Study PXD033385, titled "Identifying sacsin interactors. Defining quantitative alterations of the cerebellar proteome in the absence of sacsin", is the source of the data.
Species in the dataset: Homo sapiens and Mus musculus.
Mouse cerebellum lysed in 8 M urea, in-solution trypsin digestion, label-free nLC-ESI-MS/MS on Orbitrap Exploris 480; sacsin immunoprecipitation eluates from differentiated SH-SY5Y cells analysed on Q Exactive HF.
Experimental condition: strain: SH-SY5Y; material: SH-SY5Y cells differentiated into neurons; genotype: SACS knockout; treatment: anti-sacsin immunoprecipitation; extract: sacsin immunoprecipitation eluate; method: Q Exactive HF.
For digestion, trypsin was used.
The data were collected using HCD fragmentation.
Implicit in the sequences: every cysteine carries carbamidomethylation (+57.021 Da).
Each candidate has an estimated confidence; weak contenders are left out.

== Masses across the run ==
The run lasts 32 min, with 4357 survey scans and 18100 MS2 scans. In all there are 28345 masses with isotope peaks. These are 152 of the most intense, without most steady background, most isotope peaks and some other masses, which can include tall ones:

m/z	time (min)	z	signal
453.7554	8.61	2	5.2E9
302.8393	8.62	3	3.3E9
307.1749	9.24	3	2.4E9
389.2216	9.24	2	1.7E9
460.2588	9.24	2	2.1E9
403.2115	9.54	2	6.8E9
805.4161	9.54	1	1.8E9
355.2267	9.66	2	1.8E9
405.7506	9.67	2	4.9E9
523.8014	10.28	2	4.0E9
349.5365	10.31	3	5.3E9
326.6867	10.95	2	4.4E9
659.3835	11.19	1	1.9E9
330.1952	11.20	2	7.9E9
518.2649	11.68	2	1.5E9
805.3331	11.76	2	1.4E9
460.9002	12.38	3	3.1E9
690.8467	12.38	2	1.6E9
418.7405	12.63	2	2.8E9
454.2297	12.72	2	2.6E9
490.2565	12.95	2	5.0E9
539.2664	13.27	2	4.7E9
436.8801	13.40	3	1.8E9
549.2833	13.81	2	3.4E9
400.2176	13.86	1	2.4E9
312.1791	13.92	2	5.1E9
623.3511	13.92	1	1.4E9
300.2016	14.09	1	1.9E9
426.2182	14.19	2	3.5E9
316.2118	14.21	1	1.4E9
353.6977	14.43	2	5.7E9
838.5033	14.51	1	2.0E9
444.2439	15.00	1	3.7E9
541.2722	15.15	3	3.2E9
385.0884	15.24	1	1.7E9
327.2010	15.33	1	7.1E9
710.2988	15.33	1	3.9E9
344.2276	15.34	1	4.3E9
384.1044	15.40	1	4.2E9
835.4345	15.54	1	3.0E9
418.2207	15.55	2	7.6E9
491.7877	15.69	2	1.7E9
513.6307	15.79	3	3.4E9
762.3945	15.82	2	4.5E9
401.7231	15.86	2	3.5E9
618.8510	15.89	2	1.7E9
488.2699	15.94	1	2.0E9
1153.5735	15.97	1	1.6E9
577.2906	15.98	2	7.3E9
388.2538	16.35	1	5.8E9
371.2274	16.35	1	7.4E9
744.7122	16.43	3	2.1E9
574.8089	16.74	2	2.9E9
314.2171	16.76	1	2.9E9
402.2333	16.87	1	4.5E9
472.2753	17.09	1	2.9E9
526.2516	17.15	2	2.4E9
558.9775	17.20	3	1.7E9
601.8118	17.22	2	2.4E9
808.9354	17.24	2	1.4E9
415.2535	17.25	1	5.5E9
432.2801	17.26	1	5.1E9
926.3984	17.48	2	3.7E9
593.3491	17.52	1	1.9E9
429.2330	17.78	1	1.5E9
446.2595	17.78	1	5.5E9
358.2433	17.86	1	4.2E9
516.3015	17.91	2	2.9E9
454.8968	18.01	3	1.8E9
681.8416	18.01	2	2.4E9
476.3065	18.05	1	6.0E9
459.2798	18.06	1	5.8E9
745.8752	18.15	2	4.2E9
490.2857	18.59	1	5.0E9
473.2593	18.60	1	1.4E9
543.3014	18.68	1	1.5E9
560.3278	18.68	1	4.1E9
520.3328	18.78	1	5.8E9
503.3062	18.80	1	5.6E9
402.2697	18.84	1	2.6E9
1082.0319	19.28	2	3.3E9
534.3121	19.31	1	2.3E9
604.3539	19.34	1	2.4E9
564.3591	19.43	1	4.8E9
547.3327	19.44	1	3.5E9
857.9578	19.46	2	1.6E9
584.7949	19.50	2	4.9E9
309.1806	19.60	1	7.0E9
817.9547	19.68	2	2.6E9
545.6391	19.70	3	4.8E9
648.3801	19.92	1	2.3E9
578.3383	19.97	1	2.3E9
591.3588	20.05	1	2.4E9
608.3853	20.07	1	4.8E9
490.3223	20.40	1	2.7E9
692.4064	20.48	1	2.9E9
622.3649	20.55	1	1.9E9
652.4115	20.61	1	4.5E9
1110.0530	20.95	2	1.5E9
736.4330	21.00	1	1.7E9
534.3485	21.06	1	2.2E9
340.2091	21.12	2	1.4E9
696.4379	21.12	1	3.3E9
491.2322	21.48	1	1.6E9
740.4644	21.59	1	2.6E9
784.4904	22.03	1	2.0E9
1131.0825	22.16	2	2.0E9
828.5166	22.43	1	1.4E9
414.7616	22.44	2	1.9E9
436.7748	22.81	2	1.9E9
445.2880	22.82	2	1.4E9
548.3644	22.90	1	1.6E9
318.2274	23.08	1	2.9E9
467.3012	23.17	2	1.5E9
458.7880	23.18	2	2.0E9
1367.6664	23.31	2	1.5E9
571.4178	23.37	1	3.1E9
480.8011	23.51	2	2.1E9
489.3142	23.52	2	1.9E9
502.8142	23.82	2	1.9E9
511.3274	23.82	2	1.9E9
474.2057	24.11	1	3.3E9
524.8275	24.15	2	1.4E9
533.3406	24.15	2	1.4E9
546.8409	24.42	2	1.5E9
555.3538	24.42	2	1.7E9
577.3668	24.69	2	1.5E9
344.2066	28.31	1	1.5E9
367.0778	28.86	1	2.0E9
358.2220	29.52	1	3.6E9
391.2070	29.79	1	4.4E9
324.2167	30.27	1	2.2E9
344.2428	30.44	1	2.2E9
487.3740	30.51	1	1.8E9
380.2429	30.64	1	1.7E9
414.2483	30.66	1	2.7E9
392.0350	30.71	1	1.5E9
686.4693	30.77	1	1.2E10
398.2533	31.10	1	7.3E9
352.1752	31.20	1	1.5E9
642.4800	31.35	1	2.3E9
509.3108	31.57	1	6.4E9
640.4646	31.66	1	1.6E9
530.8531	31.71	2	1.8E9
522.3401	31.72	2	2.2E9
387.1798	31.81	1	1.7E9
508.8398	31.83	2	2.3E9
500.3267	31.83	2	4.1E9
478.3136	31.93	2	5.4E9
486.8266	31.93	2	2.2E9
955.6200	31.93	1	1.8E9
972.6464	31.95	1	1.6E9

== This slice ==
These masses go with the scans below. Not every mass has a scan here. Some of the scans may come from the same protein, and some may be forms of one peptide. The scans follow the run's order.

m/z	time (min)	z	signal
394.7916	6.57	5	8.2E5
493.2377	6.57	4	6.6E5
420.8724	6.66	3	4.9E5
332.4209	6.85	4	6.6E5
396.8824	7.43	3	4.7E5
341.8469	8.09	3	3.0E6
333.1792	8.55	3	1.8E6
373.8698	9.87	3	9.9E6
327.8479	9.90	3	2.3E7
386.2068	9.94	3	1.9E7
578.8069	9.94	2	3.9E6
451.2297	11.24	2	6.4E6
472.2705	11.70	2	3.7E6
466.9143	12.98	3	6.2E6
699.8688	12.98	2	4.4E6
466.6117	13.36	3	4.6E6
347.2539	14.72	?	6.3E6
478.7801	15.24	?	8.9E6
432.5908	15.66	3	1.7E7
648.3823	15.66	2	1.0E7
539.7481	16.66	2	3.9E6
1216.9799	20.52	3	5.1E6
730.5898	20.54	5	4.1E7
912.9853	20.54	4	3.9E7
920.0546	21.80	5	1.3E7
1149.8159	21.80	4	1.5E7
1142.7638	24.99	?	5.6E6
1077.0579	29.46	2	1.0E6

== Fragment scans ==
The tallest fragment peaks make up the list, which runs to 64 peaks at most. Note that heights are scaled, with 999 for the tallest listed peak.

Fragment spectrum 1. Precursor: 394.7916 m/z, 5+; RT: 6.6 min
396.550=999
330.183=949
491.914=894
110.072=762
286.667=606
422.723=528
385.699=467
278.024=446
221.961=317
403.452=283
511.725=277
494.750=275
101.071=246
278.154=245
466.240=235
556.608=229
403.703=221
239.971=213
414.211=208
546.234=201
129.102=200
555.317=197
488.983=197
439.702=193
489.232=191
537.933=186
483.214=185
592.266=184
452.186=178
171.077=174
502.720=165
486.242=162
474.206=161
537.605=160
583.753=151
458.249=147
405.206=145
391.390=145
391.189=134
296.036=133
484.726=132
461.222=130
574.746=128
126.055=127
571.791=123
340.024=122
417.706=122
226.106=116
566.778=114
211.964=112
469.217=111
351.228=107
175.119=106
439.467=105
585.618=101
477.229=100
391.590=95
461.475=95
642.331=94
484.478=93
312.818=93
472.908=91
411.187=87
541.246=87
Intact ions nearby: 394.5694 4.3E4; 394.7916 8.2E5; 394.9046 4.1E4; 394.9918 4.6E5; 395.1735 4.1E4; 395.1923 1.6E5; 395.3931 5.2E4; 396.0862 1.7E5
Rank 1: QSSGHGRQGSGSGQSPSRGR
Confidence in the match: very strong, 99%
Protein: Hornerin (HRNR, Q86YZ3), a common contaminant
Matched peaks: 175.119 [y1+ +R], 286.667 [y5++], 330.183 [y6++ +S], 422.723 [y8++ +GQ], 466.240 [y9++ +S], 494.750 [y10++ +G], 566.778 [y12++ +GS], 472.908 [y14+++ +RQ], 491.914 [y15+++ +G], 537.605 [y16+++ +H], 556.608 [y17+++ +G], 585.618 [y18+++ +S], 592.266 [b13++], 458.249 [y4-NH3+], 278.154 [y5-NH3++], 642.331 [y6-NH3+], 385.699 [y7-NH3++], 414.211 [y8-NH3++], 486.242 [y10-NH3++], 411.187 [b8-NH3++], 439.702 [b9-NH3++], 483.214 [b10-NH3++], 511.725 [b11-NH3++], 583.753 [b13-NH3++], 101.071 [a1+], 391.189 [precursor-H2O^5], 391.390 [precursor-NH3^5], 110.072 [imm H], 391.590 [precursor-NH3^5 13C]

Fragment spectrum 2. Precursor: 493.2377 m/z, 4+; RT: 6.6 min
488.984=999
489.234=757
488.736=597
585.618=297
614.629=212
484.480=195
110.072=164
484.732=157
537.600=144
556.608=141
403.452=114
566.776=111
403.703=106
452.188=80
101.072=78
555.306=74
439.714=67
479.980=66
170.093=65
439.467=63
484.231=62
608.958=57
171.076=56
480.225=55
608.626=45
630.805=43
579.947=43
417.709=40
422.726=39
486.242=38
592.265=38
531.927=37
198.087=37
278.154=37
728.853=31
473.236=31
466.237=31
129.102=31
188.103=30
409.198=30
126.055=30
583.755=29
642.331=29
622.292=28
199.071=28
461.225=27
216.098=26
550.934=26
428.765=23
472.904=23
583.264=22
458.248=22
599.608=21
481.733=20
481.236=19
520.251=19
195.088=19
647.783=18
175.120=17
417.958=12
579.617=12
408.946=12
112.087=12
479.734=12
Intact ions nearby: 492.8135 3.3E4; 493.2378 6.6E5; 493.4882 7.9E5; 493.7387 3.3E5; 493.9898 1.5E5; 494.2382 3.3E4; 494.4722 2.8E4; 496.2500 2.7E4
Same neutral mass as scan 1, at another charge and at about the same time. Shared peaks include that scan's y1+, y8++, y9++, y12++, y14+++, y16+++, y17+++ and y18+++.
Rank 1: QSSGHGRQGSGSGQSPSRGR
Confidence in the match: very strong, 99%
Protein: Hornerin (HRNR, Q86YZ3), a common contaminant
Matched peaks: 175.120 [y1+ +R], 422.726 [y8++], 466.237 [y9++ +S], 566.776 [y12++ +GSG], 630.805 [y13++ +Q], 472.904 [y14+++ +R], 537.600 [y16+++ +HG], 556.608 [y17+++ +G], 417.709 [y17++++], 585.618 [y18+++ +S], 439.467 [y18++++], 614.629 [y19+++ +S], 461.225 [y19++++], 216.098 [b2+ +QS], 592.265 [b13++], 458.248 [y4-NH3+], 555.306 [y5-NH3+], 278.154 [y5-NH3++], 642.331 [y6-NH3+], 486.242 [y10-NH3++], 622.292 [y13-NH3++], 728.853 [y15-NH3++], 198.087 [b2-H2O+], 199.071 [b2-NH3+], 583.264 [b13-H2O++], 583.755 [b13-NH3++], 647.783 [b14-NH3++], 101.072 [a1+], 188.103 [a2+], 488.736 [precursor-H2O++++], 488.984 [precursor-NH3++++], 195.088 [int. GH], 110.072 [imm H], 112.087 [imm R-NH3], 417.958 [y17++++ 13C], 439.714 [y18++++ 13C], 473.236 [y14+++ 13C], 489.234 [precursor-NH3++++ 13C]

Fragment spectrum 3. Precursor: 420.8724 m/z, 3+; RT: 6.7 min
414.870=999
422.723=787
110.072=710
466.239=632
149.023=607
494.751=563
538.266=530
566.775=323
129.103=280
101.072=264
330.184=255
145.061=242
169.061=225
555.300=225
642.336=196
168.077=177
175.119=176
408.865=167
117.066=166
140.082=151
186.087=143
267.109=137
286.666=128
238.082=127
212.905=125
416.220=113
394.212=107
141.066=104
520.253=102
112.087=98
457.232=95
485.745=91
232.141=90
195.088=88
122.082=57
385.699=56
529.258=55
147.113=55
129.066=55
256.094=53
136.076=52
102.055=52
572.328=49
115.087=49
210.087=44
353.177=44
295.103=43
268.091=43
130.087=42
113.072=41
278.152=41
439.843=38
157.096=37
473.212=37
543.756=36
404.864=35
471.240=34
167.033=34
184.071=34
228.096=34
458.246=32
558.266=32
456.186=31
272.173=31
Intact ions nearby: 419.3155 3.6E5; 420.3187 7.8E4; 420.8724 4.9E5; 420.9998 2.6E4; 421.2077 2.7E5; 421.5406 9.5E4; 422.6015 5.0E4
Compared with scan 1, this peptide measures about 709.33 Da lighter. Recurring here: scan 1's y1+, y5++, y6++, y8++, y9++, y10++ and y12++.
Rank 1: QGSGSGQSPSRGR
Confidence in the match: very strong, 99%
Protein: Hornerin (HRNR, Q86YZ3), a common contaminant
Matched peaks: 175.119 [y1+ +R], 232.141 [y2+ +G], 572.328 [y5+ +PSR], 286.666 [y5++], 330.184 [y6++ +S], 394.212 [y7++ +Q], 422.723 [y8++ +G], 466.239 [y9++ +S], 494.751 [y10++ +G], 538.266 [y11++ +S], 566.775 [y12++ +G], 186.087 [b2+ +QG], 543.756 [b12++], 458.246 [y4-NH3+], 555.300 [y5-NH3+], 278.152 [y5-NH3++], 642.336 [y6-NH3+], 385.699 [y7-NH3++], 457.232 [y9-H2O++], 485.745 [y10-H2O++], 529.258 [y11-H2O++], 558.266 [y12-NH3++], 168.077 [b2-H2O+], 169.061 [b2-NH3+], 256.094 [b3-NH3+], 456.186 [b6-H2O+], 101.072 [a1+], 414.870 [precursor-H2O+++], 117.066 [int. GS-CO], 145.061 [int. GS], 112.087 [imm R-NH3]

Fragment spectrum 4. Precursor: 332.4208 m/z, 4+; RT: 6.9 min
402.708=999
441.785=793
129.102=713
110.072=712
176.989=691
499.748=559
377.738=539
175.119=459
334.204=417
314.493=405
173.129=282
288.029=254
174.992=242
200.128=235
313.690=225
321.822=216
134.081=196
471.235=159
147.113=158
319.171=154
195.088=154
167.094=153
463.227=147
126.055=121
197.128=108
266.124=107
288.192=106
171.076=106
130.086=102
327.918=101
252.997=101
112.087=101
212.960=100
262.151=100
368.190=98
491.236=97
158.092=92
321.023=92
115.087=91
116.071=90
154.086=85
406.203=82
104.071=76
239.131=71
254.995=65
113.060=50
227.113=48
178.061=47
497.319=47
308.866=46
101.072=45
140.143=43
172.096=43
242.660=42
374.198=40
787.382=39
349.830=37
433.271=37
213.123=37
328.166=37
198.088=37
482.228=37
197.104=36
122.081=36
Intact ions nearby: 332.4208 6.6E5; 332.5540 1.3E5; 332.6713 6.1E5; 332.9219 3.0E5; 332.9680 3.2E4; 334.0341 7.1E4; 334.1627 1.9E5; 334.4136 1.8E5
Rank 1: QSLGHGRQGSGSR
Confidence in the match: very strong, 99%
Protein: Hornerin (HRNR, Q86YZ3), a common contaminant
Matched peaks: 175.119 [y1+ +R], 262.151 [y2+ +S], 319.171 [y3+ +G], 406.203 [y4+ +S], 463.227 [y5+ +G], 374.198 [y7++ +RQ], 402.708 [y8++ +G], 471.235 [y9++ +H], 314.493 [y9+++], 499.748 [y10++ +G], 158.092 [y1-NH3+], 787.382 [y8-NH3+], 491.236 [y10-NH3++], 198.088 [b2-H2O+], 368.190 [b4-H2O+], 101.072 [a1+], 327.918 [precursor-H2O++++], 328.166 [precursor-NH3++++], 110.072 [imm H], 112.087 [imm R-NH3]

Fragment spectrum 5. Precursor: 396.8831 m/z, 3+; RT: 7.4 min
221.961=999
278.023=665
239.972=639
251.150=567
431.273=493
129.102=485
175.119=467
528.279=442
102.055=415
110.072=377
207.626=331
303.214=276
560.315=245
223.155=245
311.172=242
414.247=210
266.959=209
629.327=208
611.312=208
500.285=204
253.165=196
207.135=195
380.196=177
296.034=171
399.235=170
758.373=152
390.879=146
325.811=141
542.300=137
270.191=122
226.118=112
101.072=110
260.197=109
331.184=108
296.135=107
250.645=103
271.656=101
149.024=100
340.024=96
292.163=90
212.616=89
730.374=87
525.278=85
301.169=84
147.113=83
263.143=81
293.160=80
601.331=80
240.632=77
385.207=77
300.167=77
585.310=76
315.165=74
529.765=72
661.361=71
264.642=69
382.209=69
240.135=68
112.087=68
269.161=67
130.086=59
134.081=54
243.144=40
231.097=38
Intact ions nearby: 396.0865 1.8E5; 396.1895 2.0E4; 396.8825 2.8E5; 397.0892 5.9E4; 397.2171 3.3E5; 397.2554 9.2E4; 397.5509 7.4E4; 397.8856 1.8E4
Rank 1: LREETEQKR
Confidence in the match: very strong, 99%
Protein: Kinesin-like protein KIF7 (KIF7, Q2M1P5)
Matched peaks: 175.119 [y1+ +R], 303.214 [y2+ +K], 431.273 [y3+ +Q], 560.315 [y4+ +E], 661.361 [y5+ +T], 331.184 [y5++], 270.191 [b2+ +LR], 399.235 [b3+ +E], 528.279 [b4+ +E], 264.642 [b4++], 629.327 [b5+ +T], 315.165 [b5++], 758.373 [b6+ +E], 414.247 [y3-NH3+], 207.626 [y3-NH3++], 542.300 [y4-H2O+], 271.656 [y4-H2O++], 529.765 [y8-NH3++], 253.165 [b2-NH3+], 382.209 [b3-NH3+], 611.312 [b5-H2O+], 500.285 [a4+], 601.331 [a5+], 730.374 [a6+], 390.879 [precursor-H2O+++], 101.072 [imm Q], 102.055 [imm E], 112.087 [imm R-NH3]

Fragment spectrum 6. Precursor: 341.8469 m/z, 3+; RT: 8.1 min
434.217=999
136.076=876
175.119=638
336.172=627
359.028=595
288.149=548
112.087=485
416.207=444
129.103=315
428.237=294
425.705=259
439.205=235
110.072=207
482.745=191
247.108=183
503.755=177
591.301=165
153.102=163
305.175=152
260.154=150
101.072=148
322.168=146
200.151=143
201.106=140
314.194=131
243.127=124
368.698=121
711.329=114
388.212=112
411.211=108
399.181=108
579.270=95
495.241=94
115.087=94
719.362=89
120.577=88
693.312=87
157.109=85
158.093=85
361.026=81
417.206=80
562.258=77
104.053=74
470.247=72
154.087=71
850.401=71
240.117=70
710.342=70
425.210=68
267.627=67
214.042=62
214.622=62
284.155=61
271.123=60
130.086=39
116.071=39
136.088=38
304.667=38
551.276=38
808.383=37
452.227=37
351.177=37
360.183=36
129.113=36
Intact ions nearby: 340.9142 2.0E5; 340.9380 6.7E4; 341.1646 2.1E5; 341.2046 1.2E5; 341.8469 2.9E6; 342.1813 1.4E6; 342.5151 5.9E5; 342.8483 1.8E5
Rank 1: RMQYNRR
Confidence in the match: very strong, 99%
Protein: Ubiquitin-like FUBI-ribosomal protein eS30 fusion protein (FAU, P62861)
Matched peaks: 175.119 [y1+ +R], 304.667 [y4++ +YNR], 368.698 [y5++ +Q], 434.217 [y6++ +M], 288.149 [b2+ +RM], 416.207 [b3+ +Q], 579.270 [b4+ +Y], 693.312 [b5+ +N], 425.210 [b6++ +R], 157.109 [y1-H2O+], 158.093 [y1-NH3+], 314.194 [y2-NH3+], 428.237 [y3-NH3+], 214.622 [y3-NH3++], 591.301 [y4-NH3+], 719.362 [y5-NH3+], 360.183 [y5-NH3++], 850.401 [y6-NH3+], 425.705 [y6-NH3++], 271.123 [b2-NH3+], 399.181 [b3-NH3+], 129.113 [a1+], 260.154 [a2+], 388.212 [a3+], 551.276 [a4+], 336.172 [precursor-NH3+++], 101.072 [imm Q], 104.053 [imm M], 112.087 [imm R-NH3], 136.076 [imm Y]

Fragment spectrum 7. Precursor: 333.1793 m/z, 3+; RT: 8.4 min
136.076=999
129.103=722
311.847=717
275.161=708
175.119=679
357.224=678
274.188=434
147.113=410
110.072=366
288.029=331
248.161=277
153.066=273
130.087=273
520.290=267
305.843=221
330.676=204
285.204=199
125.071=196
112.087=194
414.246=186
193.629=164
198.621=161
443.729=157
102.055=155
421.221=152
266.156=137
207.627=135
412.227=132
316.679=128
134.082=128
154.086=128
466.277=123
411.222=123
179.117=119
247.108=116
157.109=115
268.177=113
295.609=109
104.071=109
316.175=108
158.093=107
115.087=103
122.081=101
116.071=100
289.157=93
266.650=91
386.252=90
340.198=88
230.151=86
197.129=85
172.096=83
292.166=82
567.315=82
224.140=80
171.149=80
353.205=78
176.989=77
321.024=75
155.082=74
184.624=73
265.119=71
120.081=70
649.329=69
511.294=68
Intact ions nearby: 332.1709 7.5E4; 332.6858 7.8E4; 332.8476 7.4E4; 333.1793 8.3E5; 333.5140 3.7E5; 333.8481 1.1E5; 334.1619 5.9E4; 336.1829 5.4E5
Rank 1: RKEYM[Oxidation]VR
Confidence in the match: very strong, 99%
Protein: Ribonuclease kappa (RNASEK, Q6P5S7)
Matched peaks: 175.119 [y1+ +R], 274.188 [y2+ +V], 421.221 [y3+ +M[Oxidation]], 285.204 [b2+ +RK], 414.246 [b3+ +E], 207.627 [b3++], 289.157 [b4++ +Y], 157.109 [y1-H2O+], 158.093 [y1-NH3+], 357.224 [y3-CH4SO+], 520.290 [y4-CH4SO+], 649.329 [y5-CH4SO+], 268.177 [b2-NH3+], 198.621 [b3-H2O++], 386.252 [a3+], 311.847 [precursor-CH4SO+++], 102.055 [imm E], 112.087 [imm R-NH3], 136.076 [imm Y]

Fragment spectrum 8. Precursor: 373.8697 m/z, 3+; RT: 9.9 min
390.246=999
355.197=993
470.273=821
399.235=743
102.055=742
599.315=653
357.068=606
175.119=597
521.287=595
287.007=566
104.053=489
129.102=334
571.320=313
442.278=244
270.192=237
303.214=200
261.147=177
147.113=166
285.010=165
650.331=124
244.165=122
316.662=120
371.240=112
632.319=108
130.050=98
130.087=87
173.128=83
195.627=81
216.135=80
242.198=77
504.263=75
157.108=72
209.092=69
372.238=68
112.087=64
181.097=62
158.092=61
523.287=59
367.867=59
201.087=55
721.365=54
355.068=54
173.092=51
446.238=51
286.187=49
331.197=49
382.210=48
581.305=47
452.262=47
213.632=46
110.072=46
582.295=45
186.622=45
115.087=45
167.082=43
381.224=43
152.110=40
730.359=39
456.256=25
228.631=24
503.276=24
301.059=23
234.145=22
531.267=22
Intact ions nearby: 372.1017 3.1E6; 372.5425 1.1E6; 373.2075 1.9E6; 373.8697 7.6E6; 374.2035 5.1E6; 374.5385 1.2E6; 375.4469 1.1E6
Rank 1: RLEAEMSKR
Confidence in the match: very strong, 99%
Protein: Kinesin-like protein KIF7 (KIF7, Q2M1P5)
Matched peaks: 175.119 [y1+ +R], 303.214 [y2+ +K], 152.110 [y2++], 390.246 [y3+ +S], 195.627 [y3++], 521.287 [y4+ +M], 261.147 [y4++], 650.331 [y5+ +E], 721.365 [y6+ +A], 270.192 [b2+ +RL], 399.235 [b3+ +E], 470.273 [b4+ +A], 599.315 [b5+ +E], 730.359 [b6+ +M], 157.108 [y1-H2O+], 158.092 [y1-NH3+], 286.187 [y2-NH3+], 372.238 [y3-H2O+], 186.622 [y3-H2O++], 503.276 [y4-H2O+], 504.263 [y4-NH3+], 632.319 [y5-H2O+], 316.662 [y5-H2O++], 381.224 [b3-H2O+], 382.210 [b3-NH3+], 452.262 [b4-H2O+], 581.305 [b5-H2O+], 242.198 [a2+], 371.240 [a3+], 442.278 [a4+], 571.320 [a5+], 367.867 [precursor-H2O+++], 173.092 [int. EA-CO], 201.087 [int. EA], 216.135 [int. SK], 102.055 [imm E], 104.053 [imm M], 112.087 [imm R-NH3]

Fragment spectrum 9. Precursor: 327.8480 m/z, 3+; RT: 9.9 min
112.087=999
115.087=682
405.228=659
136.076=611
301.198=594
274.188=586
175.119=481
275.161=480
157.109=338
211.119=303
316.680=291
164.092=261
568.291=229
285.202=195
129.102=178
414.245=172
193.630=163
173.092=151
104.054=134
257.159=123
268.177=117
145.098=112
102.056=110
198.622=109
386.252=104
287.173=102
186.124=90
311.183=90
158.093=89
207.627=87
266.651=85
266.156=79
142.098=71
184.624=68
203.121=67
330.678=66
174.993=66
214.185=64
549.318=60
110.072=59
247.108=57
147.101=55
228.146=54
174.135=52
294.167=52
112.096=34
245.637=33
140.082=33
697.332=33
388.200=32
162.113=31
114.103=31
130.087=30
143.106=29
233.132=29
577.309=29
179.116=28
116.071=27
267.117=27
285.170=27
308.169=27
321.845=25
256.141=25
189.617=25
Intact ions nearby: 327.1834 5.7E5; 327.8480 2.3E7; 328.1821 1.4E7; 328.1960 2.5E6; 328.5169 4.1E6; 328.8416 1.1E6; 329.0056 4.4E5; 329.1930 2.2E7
Relative to scan 7, this peptide measures about 15.99 Da lighter. Recurring here: that scan's b2+, b3+, b3++, y1+ and y2+. Moved by the same mass: scan 7's y3+ to 405.228.
Rank 1: RKEYMVR
Confidence in the match: very strong, 99%
Protein: Ribonuclease kappa (RNASEK, Q6P5S7)
Matched peaks: 175.119 [y1+ +R], 274.188 [y2+ +V], 405.228 [y3+ +M], 568.291 [y4+ +Y], 697.332 [y5+ +E], 285.202 [b2+ +RK], 143.106 [b2++], 414.245 [b3+ +E], 207.627 [b3++], 577.309 [b4+ +Y], 157.109 [y1-H2O+], 158.093 [y1-NH3+], 257.159 [y2-NH3+], 388.200 [y3-NH3+], 268.177 [b2-NH3+], 198.622 [b3-H2O++], 386.252 [a3+], 549.318 [a4+], 321.845 [precursor-H2O+++], 102.056 [imm E], 104.054 [imm M], 112.087 [imm R-NH3], 136.076 [imm Y]

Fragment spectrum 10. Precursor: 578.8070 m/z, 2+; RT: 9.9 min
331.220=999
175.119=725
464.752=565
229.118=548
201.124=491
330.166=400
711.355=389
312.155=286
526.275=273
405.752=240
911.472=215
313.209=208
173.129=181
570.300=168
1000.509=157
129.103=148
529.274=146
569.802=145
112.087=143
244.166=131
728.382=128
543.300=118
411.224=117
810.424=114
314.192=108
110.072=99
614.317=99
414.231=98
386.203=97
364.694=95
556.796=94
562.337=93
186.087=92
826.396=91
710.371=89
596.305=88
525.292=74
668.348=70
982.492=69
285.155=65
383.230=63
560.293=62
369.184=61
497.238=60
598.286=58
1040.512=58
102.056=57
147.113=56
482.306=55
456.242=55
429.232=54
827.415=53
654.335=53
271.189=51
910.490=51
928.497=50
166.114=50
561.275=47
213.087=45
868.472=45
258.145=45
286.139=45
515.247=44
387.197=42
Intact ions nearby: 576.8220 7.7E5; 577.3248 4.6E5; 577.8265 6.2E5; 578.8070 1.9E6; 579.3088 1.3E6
Rank 1: VETVGQPDRR
Confidence in the match: very strong, 99%
Protein: Cytokine receptor-like factor 3 (CRLF3, Q8IUI8)
Matched peaks: 175.119 [y1+ +R], 331.220 [y2+ +R], 543.300 [y4+ +PD], 728.382 [y6+ +GQ], 364.694 [y6++], 414.231 [y7++ +V], 928.497 [y8+ +T], 464.752 [y8++], 529.274 [y9++ +E], 229.118 [b2+ +VE], 330.166 [b3+ +T], 429.232 [b4+ +V], 614.317 [b6+ +GQ], 826.396 [b8+ +PD], 982.492 [b9+ +R], 313.209 [y2-H2O+], 314.192 [y2-NH3+], 525.292 [y4-H2O+], 526.275 [y4-NH3+], 654.335 [y5-NH3+], 710.371 [y6-H2O+], 810.424 [y7-NH3+], 910.490 [y8-H2O+], 911.472 [y8-NH3+], 456.242 [y8-NH3++], 1040.512 [y9-NH3+], 312.155 [b3-H2O+], 411.224 [b4-H2O+], 596.305 [b6-H2O+], 201.124 [a2+], 569.802 [precursor-H2O++], 570.300 [precursor-NH3++], 186.087 [int. GQ], 213.087 [int. PD], 258.145 [int. TVG], 285.155 [int. VGQ], 386.203 [int. TVGQ], 102.056 [imm E], 112.087 [imm R-NH3]

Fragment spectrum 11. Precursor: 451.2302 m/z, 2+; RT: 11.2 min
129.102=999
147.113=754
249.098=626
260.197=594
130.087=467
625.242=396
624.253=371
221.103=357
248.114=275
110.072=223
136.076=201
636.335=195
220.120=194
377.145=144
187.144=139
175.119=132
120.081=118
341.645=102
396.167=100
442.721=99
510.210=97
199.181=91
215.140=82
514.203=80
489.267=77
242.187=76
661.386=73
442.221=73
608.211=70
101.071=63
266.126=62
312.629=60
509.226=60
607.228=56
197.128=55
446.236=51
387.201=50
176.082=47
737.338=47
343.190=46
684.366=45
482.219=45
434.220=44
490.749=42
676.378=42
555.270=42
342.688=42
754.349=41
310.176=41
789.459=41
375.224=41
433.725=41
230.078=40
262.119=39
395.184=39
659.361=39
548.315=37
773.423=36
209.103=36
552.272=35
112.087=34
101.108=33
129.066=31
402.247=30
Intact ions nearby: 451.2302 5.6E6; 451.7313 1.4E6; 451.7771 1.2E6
Rank 1: QHFNDLK
Confidence in the match: very strong, 99%
Protein: Cytokine receptor-like factor 3 (CRLF3, Q8IUI8)
Matched peaks: 147.113 [y1+ +K], 260.197 [y2+ +L], 375.224 [y3+ +D], 489.267 [y4+ +N], 636.335 [y5+ +F], 387.201 [y6++ +H], 266.126 [b2+ +QH], 129.102 [y1-H2O+], 130.087 [y1-NH3+], 242.187 [y2-H2O+], 248.114 [b2-H2O+], 249.098 [b2-NH3+], 395.184 [b3-H2O+], 396.167 [b3-NH3+], 509.226 [b4-H2O+], 510.210 [b4-NH3+], 624.253 [b5-H2O+], 625.242 [b5-NH3+], 312.629 [b5-H2O++], 737.338 [b6-H2O+], 101.071 [a1+], 442.221 [precursor-H2O++], 442.721 [precursor-NH3++], 230.078 [int. ND], 262.119 [int. FN], 377.145 [int. FND], 514.203 [int. HFND], 101.108 [imm K], 110.072 [imm H], 120.081 [imm F]

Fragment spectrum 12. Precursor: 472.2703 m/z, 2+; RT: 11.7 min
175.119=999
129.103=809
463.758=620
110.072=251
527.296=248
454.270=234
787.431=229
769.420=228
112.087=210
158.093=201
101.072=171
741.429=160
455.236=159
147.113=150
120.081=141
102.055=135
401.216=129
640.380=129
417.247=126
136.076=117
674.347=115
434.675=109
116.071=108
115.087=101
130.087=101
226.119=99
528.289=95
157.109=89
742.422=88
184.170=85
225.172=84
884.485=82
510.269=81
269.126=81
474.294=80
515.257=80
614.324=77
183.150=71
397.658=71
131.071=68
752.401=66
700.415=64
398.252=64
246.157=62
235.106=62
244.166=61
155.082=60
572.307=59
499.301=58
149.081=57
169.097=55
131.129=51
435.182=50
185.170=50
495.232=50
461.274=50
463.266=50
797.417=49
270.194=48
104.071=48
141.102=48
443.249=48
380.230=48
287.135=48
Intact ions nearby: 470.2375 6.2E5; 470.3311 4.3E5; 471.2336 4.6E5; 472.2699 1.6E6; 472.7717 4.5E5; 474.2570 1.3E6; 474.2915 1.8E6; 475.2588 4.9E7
Rank 1: RLQELER
Confidence in the match: very strong, 99%
Protein: Kinesin-like protein KIF7 (KIF7, Q2M1P5) (or a close relative)
Matched peaks: 175.119 [y1+ +R], 417.247 [y3+ +LE], 674.347 [y5+ +QE], 787.431 [y6+ +L], 270.194 [b2+ +RL], 398.252 [b3+ +Q], 527.296 [b4+ +E], 640.380 [b5+ +L], 769.420 [b6+ +E], 157.109 [y1-H2O+], 158.093 [y1-NH3+], 287.135 [y2-NH3+], 510.269 [b4-NH3+], 752.401 [b6-NH3+], 499.301 [a4+], 741.429 [a6+], 463.266 [precursor-H2O++], 463.758 [precursor-NH3++], 101.072 [imm Q], 102.055 [imm E], 112.087 [imm R-NH3]

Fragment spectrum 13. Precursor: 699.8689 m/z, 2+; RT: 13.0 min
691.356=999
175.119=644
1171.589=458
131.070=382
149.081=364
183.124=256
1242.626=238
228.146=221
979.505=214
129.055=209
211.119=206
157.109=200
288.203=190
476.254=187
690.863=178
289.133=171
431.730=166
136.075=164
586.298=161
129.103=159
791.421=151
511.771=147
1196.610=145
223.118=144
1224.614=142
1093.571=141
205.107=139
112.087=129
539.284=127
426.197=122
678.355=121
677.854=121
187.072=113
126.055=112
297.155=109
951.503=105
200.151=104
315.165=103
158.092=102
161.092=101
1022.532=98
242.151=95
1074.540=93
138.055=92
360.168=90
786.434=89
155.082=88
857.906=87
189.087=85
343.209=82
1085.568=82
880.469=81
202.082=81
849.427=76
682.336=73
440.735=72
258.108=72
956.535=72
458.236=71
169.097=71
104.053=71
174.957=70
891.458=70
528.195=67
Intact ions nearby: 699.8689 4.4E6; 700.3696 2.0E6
Rank 1: RAPGPATASAAAAMR
Confidence in the match: very strong, 99%
Protein: Kinesin-like protein KIF7 (KIF7, Q2M1P5)
Matched peaks: 175.119 [y1+ +R], 849.427 [y9+], 1074.540 [y12+ +GPA], 1171.589 [y13+ +P], 586.298 [y13++], 1242.626 [y14+ +A], 228.146 [b2+ +RA], 880.469 [b10+], 440.735 [b10++], 951.503 [b11+ +A], 476.254 [b11++], 1022.532 [b12+ +A], 511.771 [b12++], 1093.571 [b13+ +A], 1224.614 [b14+ +M], 157.109 [y1-H2O+], 158.092 [y1-NH3+], 289.133 [y2-NH3+], 360.168 [y3-NH3+], 211.119 [b2-NH3+], 791.421 [b9-H2O+], 431.730 [b10-H2O++], 200.151 [a2+], 690.863 [precursor-H2O++], 691.356 [precursor-NH3++], 155.082 [int. PG], 169.097 [int. AP], 104.053 [imm M], 112.087 [imm R-NH3]

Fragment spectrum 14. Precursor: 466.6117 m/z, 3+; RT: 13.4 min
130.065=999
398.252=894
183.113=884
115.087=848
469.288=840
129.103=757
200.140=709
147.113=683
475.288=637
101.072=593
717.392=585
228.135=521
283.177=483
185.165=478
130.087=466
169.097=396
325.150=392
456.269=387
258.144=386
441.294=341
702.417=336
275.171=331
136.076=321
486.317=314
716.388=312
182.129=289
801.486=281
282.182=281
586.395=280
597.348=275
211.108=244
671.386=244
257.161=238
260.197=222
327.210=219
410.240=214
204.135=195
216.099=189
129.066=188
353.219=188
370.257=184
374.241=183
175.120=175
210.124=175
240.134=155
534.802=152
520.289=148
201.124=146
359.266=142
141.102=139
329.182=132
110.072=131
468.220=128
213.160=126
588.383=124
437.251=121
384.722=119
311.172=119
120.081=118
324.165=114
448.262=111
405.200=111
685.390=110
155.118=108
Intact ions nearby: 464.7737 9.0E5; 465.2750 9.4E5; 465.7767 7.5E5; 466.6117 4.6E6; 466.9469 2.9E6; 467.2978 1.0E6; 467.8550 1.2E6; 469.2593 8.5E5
Rank 1: RVAAAQSQVQVLK
Confidence in the match: very strong, 99%
Protein: Kinesin-like protein KIF7 (KIF7, Q2M1P5)
Matched peaks: 147.113 [y1+ +K], 260.197 [y2+ +L], 359.266 [y3+ +V], 586.395 [y5+ +VQ], 801.486 [y7+ +SQ], 398.252 [b4+], 469.288 [b5+ +A], 597.348 [b6+ +Q], 520.289 [b10++], 129.103 [y1-H2O+], 130.087 [y1-NH3+], 456.269 [y8-H2O++], 120.081 [b2-NH3++], 370.257 [a4+], 441.294 [a5+], 101.072 [imm Q]

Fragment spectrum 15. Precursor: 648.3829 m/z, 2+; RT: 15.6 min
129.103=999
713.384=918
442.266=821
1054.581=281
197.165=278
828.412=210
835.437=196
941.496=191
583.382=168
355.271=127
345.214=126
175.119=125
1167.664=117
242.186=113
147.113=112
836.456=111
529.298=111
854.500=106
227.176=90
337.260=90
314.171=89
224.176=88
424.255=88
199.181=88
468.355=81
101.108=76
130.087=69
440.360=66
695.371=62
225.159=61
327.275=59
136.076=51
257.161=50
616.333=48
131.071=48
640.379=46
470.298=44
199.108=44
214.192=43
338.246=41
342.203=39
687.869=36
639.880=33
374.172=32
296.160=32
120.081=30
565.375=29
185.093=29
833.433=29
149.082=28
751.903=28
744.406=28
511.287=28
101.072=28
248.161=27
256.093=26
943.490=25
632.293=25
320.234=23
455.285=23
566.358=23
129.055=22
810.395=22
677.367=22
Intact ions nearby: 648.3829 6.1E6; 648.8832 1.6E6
Rank 1: KLLLDPSSPPTK
Confidence in the match: very strong, 99%
Protein: Ragulator complex protein LAMTOR1 (LAMTOR1, Q6IAA8)
Matched peaks: 147.113 [y1+ +K], 248.161 [y2+ +T], 345.214 [y3+ +P], 442.266 [y4+ +P], 529.298 [y5+ +S], 616.333 [y6+ +S], 713.384 [y7+ +P], 828.412 [y8+ +D], 941.496 [y9+ +L], 1054.581 [y10+ +L], 1167.664 [y11+ +L], 242.186 [b2+ +KL], 355.271 [b3+ +L], 468.355 [b4+ +L], 583.382 [b5+ +D], 854.500 [b8+ +PSS], 129.103 [y1-H2O+], 130.087 [y1-NH3+], 424.255 [y4-H2O+], 511.287 [y5-H2O+], 695.371 [y7-H2O+], 810.395 [y8-H2O+], 224.176 [b2-H2O+], 225.159 [b2-NH3+], 337.260 [b3-H2O+], 338.246 [b3-NH3+], 565.375 [b5-H2O+], 566.358 [b5-NH3+], 101.108 [a1+], 214.192 [a2+], 327.275 [a3+], 440.360 [a4+], 185.093 [int. PS], 199.108 [int. PT], 199.181 [int. LL-CO], 227.176 [int. LL], 296.160 [int. PPT], 342.203 [int. LLD], 455.285 [int. LLLD]

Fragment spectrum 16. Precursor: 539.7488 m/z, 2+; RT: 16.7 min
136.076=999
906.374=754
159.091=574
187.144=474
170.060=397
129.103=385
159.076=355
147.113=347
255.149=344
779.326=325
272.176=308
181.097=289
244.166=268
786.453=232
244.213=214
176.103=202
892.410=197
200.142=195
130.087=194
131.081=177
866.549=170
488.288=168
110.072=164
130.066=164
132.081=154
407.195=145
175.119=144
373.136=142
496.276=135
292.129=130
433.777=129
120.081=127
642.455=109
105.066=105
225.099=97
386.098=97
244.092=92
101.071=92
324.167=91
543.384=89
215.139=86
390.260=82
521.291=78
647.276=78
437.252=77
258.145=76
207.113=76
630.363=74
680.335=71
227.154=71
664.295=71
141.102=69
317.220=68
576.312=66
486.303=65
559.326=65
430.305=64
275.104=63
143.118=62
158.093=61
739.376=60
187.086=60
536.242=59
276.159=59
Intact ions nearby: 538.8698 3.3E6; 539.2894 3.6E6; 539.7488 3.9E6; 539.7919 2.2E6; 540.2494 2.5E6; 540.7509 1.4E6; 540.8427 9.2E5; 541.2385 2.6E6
Rank 1: WLDQEMEK
Confidence in the match: very strong, 99%
Protein: Kinesin-like protein KIF7 (KIF7, Q2M1P5)
Matched peaks: 147.113 [y1+ +K], 276.159 [y2+ +E], 407.195 [y3+ +M], 536.242 [y4+ +E], 664.295 [y5+ +Q], 779.326 [y6+ +D], 892.410 [y7+ +L], 129.103 [y1-H2O+], 130.087 [y1-NH3+], 258.145 [y2-H2O+], 647.276 [y5-NH3+], 272.176 [a2+], 373.136 [int. DQE], 101.071 [imm Q], 159.091 [imm W]

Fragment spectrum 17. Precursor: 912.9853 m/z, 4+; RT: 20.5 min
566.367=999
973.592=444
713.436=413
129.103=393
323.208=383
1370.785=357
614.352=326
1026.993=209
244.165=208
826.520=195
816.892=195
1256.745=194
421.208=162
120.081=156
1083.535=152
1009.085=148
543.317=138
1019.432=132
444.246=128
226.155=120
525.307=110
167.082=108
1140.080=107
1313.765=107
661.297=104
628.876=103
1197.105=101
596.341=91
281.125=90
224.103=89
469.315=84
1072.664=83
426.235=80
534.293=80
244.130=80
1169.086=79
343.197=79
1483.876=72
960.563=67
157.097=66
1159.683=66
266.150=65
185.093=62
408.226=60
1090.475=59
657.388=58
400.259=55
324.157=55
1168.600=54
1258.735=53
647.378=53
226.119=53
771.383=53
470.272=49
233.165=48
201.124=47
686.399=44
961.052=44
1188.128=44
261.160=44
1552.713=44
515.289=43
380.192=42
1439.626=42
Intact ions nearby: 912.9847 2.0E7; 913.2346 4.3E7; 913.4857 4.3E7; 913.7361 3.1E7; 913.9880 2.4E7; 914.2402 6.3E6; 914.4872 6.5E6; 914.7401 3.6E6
Rank 1: VDKTVAPSTCSKPTCPPPELLGGPSVFIFPPKPK
Confidence in the match: very strong, 99%
Matched peaks: 244.165 [y2+ +PK], 469.315 [y4+ +PK], 566.367 [y5+ +P], 713.436 [y6+ +F], 826.520 [y7+ +I], 973.592 [y8+ +F], 1072.664 [y9+ +V], 1159.683 [y10+ +S], 1256.745 [y11+ +P], 628.876 [y11++], 1313.765 [y12+ +G], 657.388 [y12++], 1370.785 [y13+ +G], 1483.876 [y14+ +L], 960.563 [y18++], 1009.085 [y19++ +P], 343.197 [b3+ +VDK], 444.246 [b4+ +T], 543.317 [b5+ +V], 614.352 [b6+ +A], 816.892 [b15++], 1026.993 [b19++], 1083.535 [b20++ +L], 1140.080 [b21++ +L], 1168.600 [b22++ +G], 1197.105 [b23++ +G], 129.103 [y1-H2O+], 226.155 [y2-H2O+], 426.235 [b4-H2O+], 525.307 [b5-H2O+], 596.341 [b6-H2O+], 157.097 [int. PS-CO], 167.082 [int. PS-H2O], 185.093 [int. PS], 201.124 [int. TV], 233.165 [int. FI-CO], 244.130 [int. DK], 261.160 [int. FI], 323.208 [int. PPK], 324.157 [int. PPE], 400.259 [int. KTVA], 408.226 [int. FIF], 421.208 [int. PPPE], 534.293 [int. PPPEL], 647.378 [int. PPPELL], 661.297 [int. PSTCSK], 120.081 [imm F]

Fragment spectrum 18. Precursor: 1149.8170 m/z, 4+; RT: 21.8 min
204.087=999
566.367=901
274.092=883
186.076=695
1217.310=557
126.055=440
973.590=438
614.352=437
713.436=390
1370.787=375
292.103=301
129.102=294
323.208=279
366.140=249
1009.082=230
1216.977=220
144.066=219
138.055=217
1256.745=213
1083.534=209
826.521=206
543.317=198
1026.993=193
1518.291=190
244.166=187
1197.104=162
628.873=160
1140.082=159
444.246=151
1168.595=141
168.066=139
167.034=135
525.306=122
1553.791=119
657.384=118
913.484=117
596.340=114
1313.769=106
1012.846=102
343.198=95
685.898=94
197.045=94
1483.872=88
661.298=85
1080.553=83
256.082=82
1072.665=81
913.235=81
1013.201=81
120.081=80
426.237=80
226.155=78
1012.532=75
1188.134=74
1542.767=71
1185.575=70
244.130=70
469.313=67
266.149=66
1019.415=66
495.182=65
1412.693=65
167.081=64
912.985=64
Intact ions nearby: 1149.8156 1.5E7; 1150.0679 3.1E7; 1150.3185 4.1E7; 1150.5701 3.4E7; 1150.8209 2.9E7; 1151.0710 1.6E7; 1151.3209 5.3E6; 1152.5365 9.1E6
Rank 1: VDKTVAPSTCSKPTCPPPELLGGPSVFIFPPKPK with O-linked sugar of composition HexNAc1Hex1NeuAc2 (+947.323 Da); the site is not settled
Confidence in the match: strong, 90%
Matched peaks: 244.166 [y2+ +PK], 469.313 [y4+ +PK], 566.367 [y5+ +P], 713.436 [y6+ +F], 826.521 [y7+ +I], 973.590 [y8+ +F], 1072.665 [y9+ +V], 1256.745 [y11+ +PS], 628.873 [y11++], 1313.769 [y12+ +G], 657.384 [y12++], 1370.787 [y13+ +G], 685.898 [y13++], 1483.872 [y14+ +L], 1009.082 [y19++], 1188.134 [y22++ +PTC], 1518.291 [y28++], 1012.532 [y28+++], 343.198 [b3+ +VDK], 444.246 [b4+ +T], 543.317 [b5+ +V], 614.352 [b6+ +A], 1026.993 [b19++], 1083.534 [b20++ +L], 1140.082 [b21++ +L], 1168.595 [b22++ +G], 1197.104 [b23++ +G], 129.102 [y1-H2O+], 226.155 [y2-H2O+], 426.237 [b4-H2O+], 525.306 [b5-H2O+], 596.340 [b6-H2O+], 138.055 [ox HexNAc fragment], 144.066 [ox HexNAc fragment], 168.066 [ox HexNAc-2H2O], 186.076 [ox HexNAc-H2O], 204.087 [ox HexNAc], 274.092 [ox NeuAc-H2O], 292.103 [ox NeuAc], 366.140 [ox HexHexNAc], 912.985 [Y0++++], 1216.977 [Y0+++], 244.130 [int. DK], 323.208 [int. PPK], 661.298 [int. PSTCSK], 120.081 [imm F], 913.235 [Y0++++ 13C], 913.484 [Y0++++ 13C2], 1217.310 [Y0+++ 13C]

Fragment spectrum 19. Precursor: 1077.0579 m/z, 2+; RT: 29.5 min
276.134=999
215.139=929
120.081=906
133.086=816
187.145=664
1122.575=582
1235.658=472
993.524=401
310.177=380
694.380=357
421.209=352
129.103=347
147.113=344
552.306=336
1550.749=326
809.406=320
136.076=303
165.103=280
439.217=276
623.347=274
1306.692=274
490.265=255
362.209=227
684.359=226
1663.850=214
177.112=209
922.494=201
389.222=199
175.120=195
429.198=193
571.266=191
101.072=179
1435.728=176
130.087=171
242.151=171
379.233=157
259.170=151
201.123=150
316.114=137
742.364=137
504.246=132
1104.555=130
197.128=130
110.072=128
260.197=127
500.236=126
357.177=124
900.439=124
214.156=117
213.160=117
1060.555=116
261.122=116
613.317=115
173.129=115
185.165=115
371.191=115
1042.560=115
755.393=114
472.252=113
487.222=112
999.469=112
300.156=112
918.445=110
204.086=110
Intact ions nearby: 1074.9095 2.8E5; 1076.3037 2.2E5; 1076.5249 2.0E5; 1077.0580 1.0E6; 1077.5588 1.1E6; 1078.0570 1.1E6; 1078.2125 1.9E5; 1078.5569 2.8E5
Rank 1: TLFQLDEAIEALDAAIEYK
Confidence in the match: very strong, 99%
Protein: Kinesin-like protein KIF7 (KIF7, Q2M1P5)
Matched peaks: 147.113 [y1+ +K], 310.177 [y2+ +Y], 439.217 [y3+ +E], 552.306 [y4+ +I], 623.347 [y5+ +A], 694.380 [y6+ +A], 809.406 [y7+ +D], 922.494 [y8+ +L], 993.524 [y9+ +A], 1122.575 [y10+ +E], 1235.658 [y11+ +I], 1306.692 [y12+ +A], 1435.728 [y13+ +E], 1550.749 [y14+ +D], 1663.850 [y15+ +L], 215.139 [b2+ +TL], 362.209 [b3+ +F], 490.265 [b4+ +Q], 918.445 [b8+], 129.103 [y1-H2O+], 130.087 [y1-NH3+], 421.209 [y3-H2O+], 1104.555 [y10-H2O+], 197.128 [b2-H2O+], 472.252 [b4-H2O+], 900.439 [b8-H2O+], 187.145 [a2+], 214.156 [int. QL-CO], 242.151 [int. QL], 276.134 [int. FQ], 300.156 [int. ALD], 316.114 [int. DEA], 357.177 [int. QLD], 371.191 [int. ALDA], 389.222 [int. LFQ], 429.198 [int. LDEA], 504.246 [int. FQLD], 101.072 [imm Q], 120.081 [imm F], 136.076 [imm Y]

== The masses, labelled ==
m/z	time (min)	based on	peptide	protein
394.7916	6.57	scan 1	QSSGHGRQGSGSGQSPSRGR	HRNR, a contaminant
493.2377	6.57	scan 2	QSSGHGRQGSGSGQSPSRGR	HRNR, a contaminant
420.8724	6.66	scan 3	QGSGSGQSPSRGR	HRNR, a contaminant
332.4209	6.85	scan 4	QSLGHGRQGSGSR	HRNR, a contaminant
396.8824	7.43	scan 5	LREETEQKR	KIF7
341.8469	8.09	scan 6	RMQYNRR	FAU
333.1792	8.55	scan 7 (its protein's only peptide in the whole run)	RKEYM[Oxidation]VR	RNASEK (rests on one peptide)
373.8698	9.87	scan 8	RLEAEMSKR	KIF7
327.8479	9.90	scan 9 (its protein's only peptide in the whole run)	RKEYMVR	RNASEK (rests on one peptide)
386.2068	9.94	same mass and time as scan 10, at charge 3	VETVGQPDRR	CRLF3
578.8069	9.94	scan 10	VETVGQPDRR	CRLF3
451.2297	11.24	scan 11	QHFNDLK	CRLF3
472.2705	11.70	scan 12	RLQELER	KIF7 (or a close relative)
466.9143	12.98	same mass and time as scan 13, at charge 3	RAPGPATASAAAAMR	KIF7
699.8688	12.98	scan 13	RAPGPATASAAAAMR	KIF7
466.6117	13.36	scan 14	RVAAAQSQVQVLK	KIF7
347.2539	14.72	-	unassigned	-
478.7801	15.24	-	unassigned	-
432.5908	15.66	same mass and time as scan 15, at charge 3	KLLLDPSSPPTK	LAMTOR1
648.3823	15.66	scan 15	KLLLDPSSPPTK	LAMTOR1
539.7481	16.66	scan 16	WLDQEMEK	KIF7
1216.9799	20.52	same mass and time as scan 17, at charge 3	VDKTVAPSTCSKPTCPPPELLGGPSVFIFPPKPK	-
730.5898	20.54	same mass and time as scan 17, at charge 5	VDKTVAPSTCSKPTCPPPELLGGPSVFIFPPKPK	-
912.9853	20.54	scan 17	VDKTVAPSTCSKPTCPPPELLGGPSVFIFPPKPK	-
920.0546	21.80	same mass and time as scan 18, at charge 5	VDKTVAPSTCSKPTCPPPELLGGPSVFIFPPKPK with O-linked sugar of composition HexNAc1Hex1NeuAc2 (+947.323 Da); the site is not settled	-
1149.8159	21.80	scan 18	VDKTVAPSTCSKPTCPPPELLGGPSVFIFPPKPK plus O-linked sugar of composition HexNAc1Hex1NeuAc2 (+947.323 Da), site not determined	-
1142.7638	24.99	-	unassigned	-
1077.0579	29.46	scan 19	TLFQLDEAIEALDAAIEYK	KIF7

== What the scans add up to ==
- Scans 1, 2, 3 and 4: 3 peptides of Hornerin (HRNR, Q86YZ3), a common contaminant. These scans cover residues 292-304, 652-664 and 1698-1717 of its 2850 residues.
- Scans 5, 8, 12, 13, 14, 16 and 19: 7 peptides of Kinesin-like protein KIF7 (KIF7, Q2M1P5). These scans cover residues 390-404, 789-801, 820-826, 842-859, 914-921 and 1041-1059 of its 1343 residues. 1 of the peptides could also come from a close relative.
- Scans 10 and 11: 2 peptides of Cytokine receptor-like factor 3 (CRLF3, Q8IUI8). These scans cover residues 57-63 and 321-330 of its 442 residues.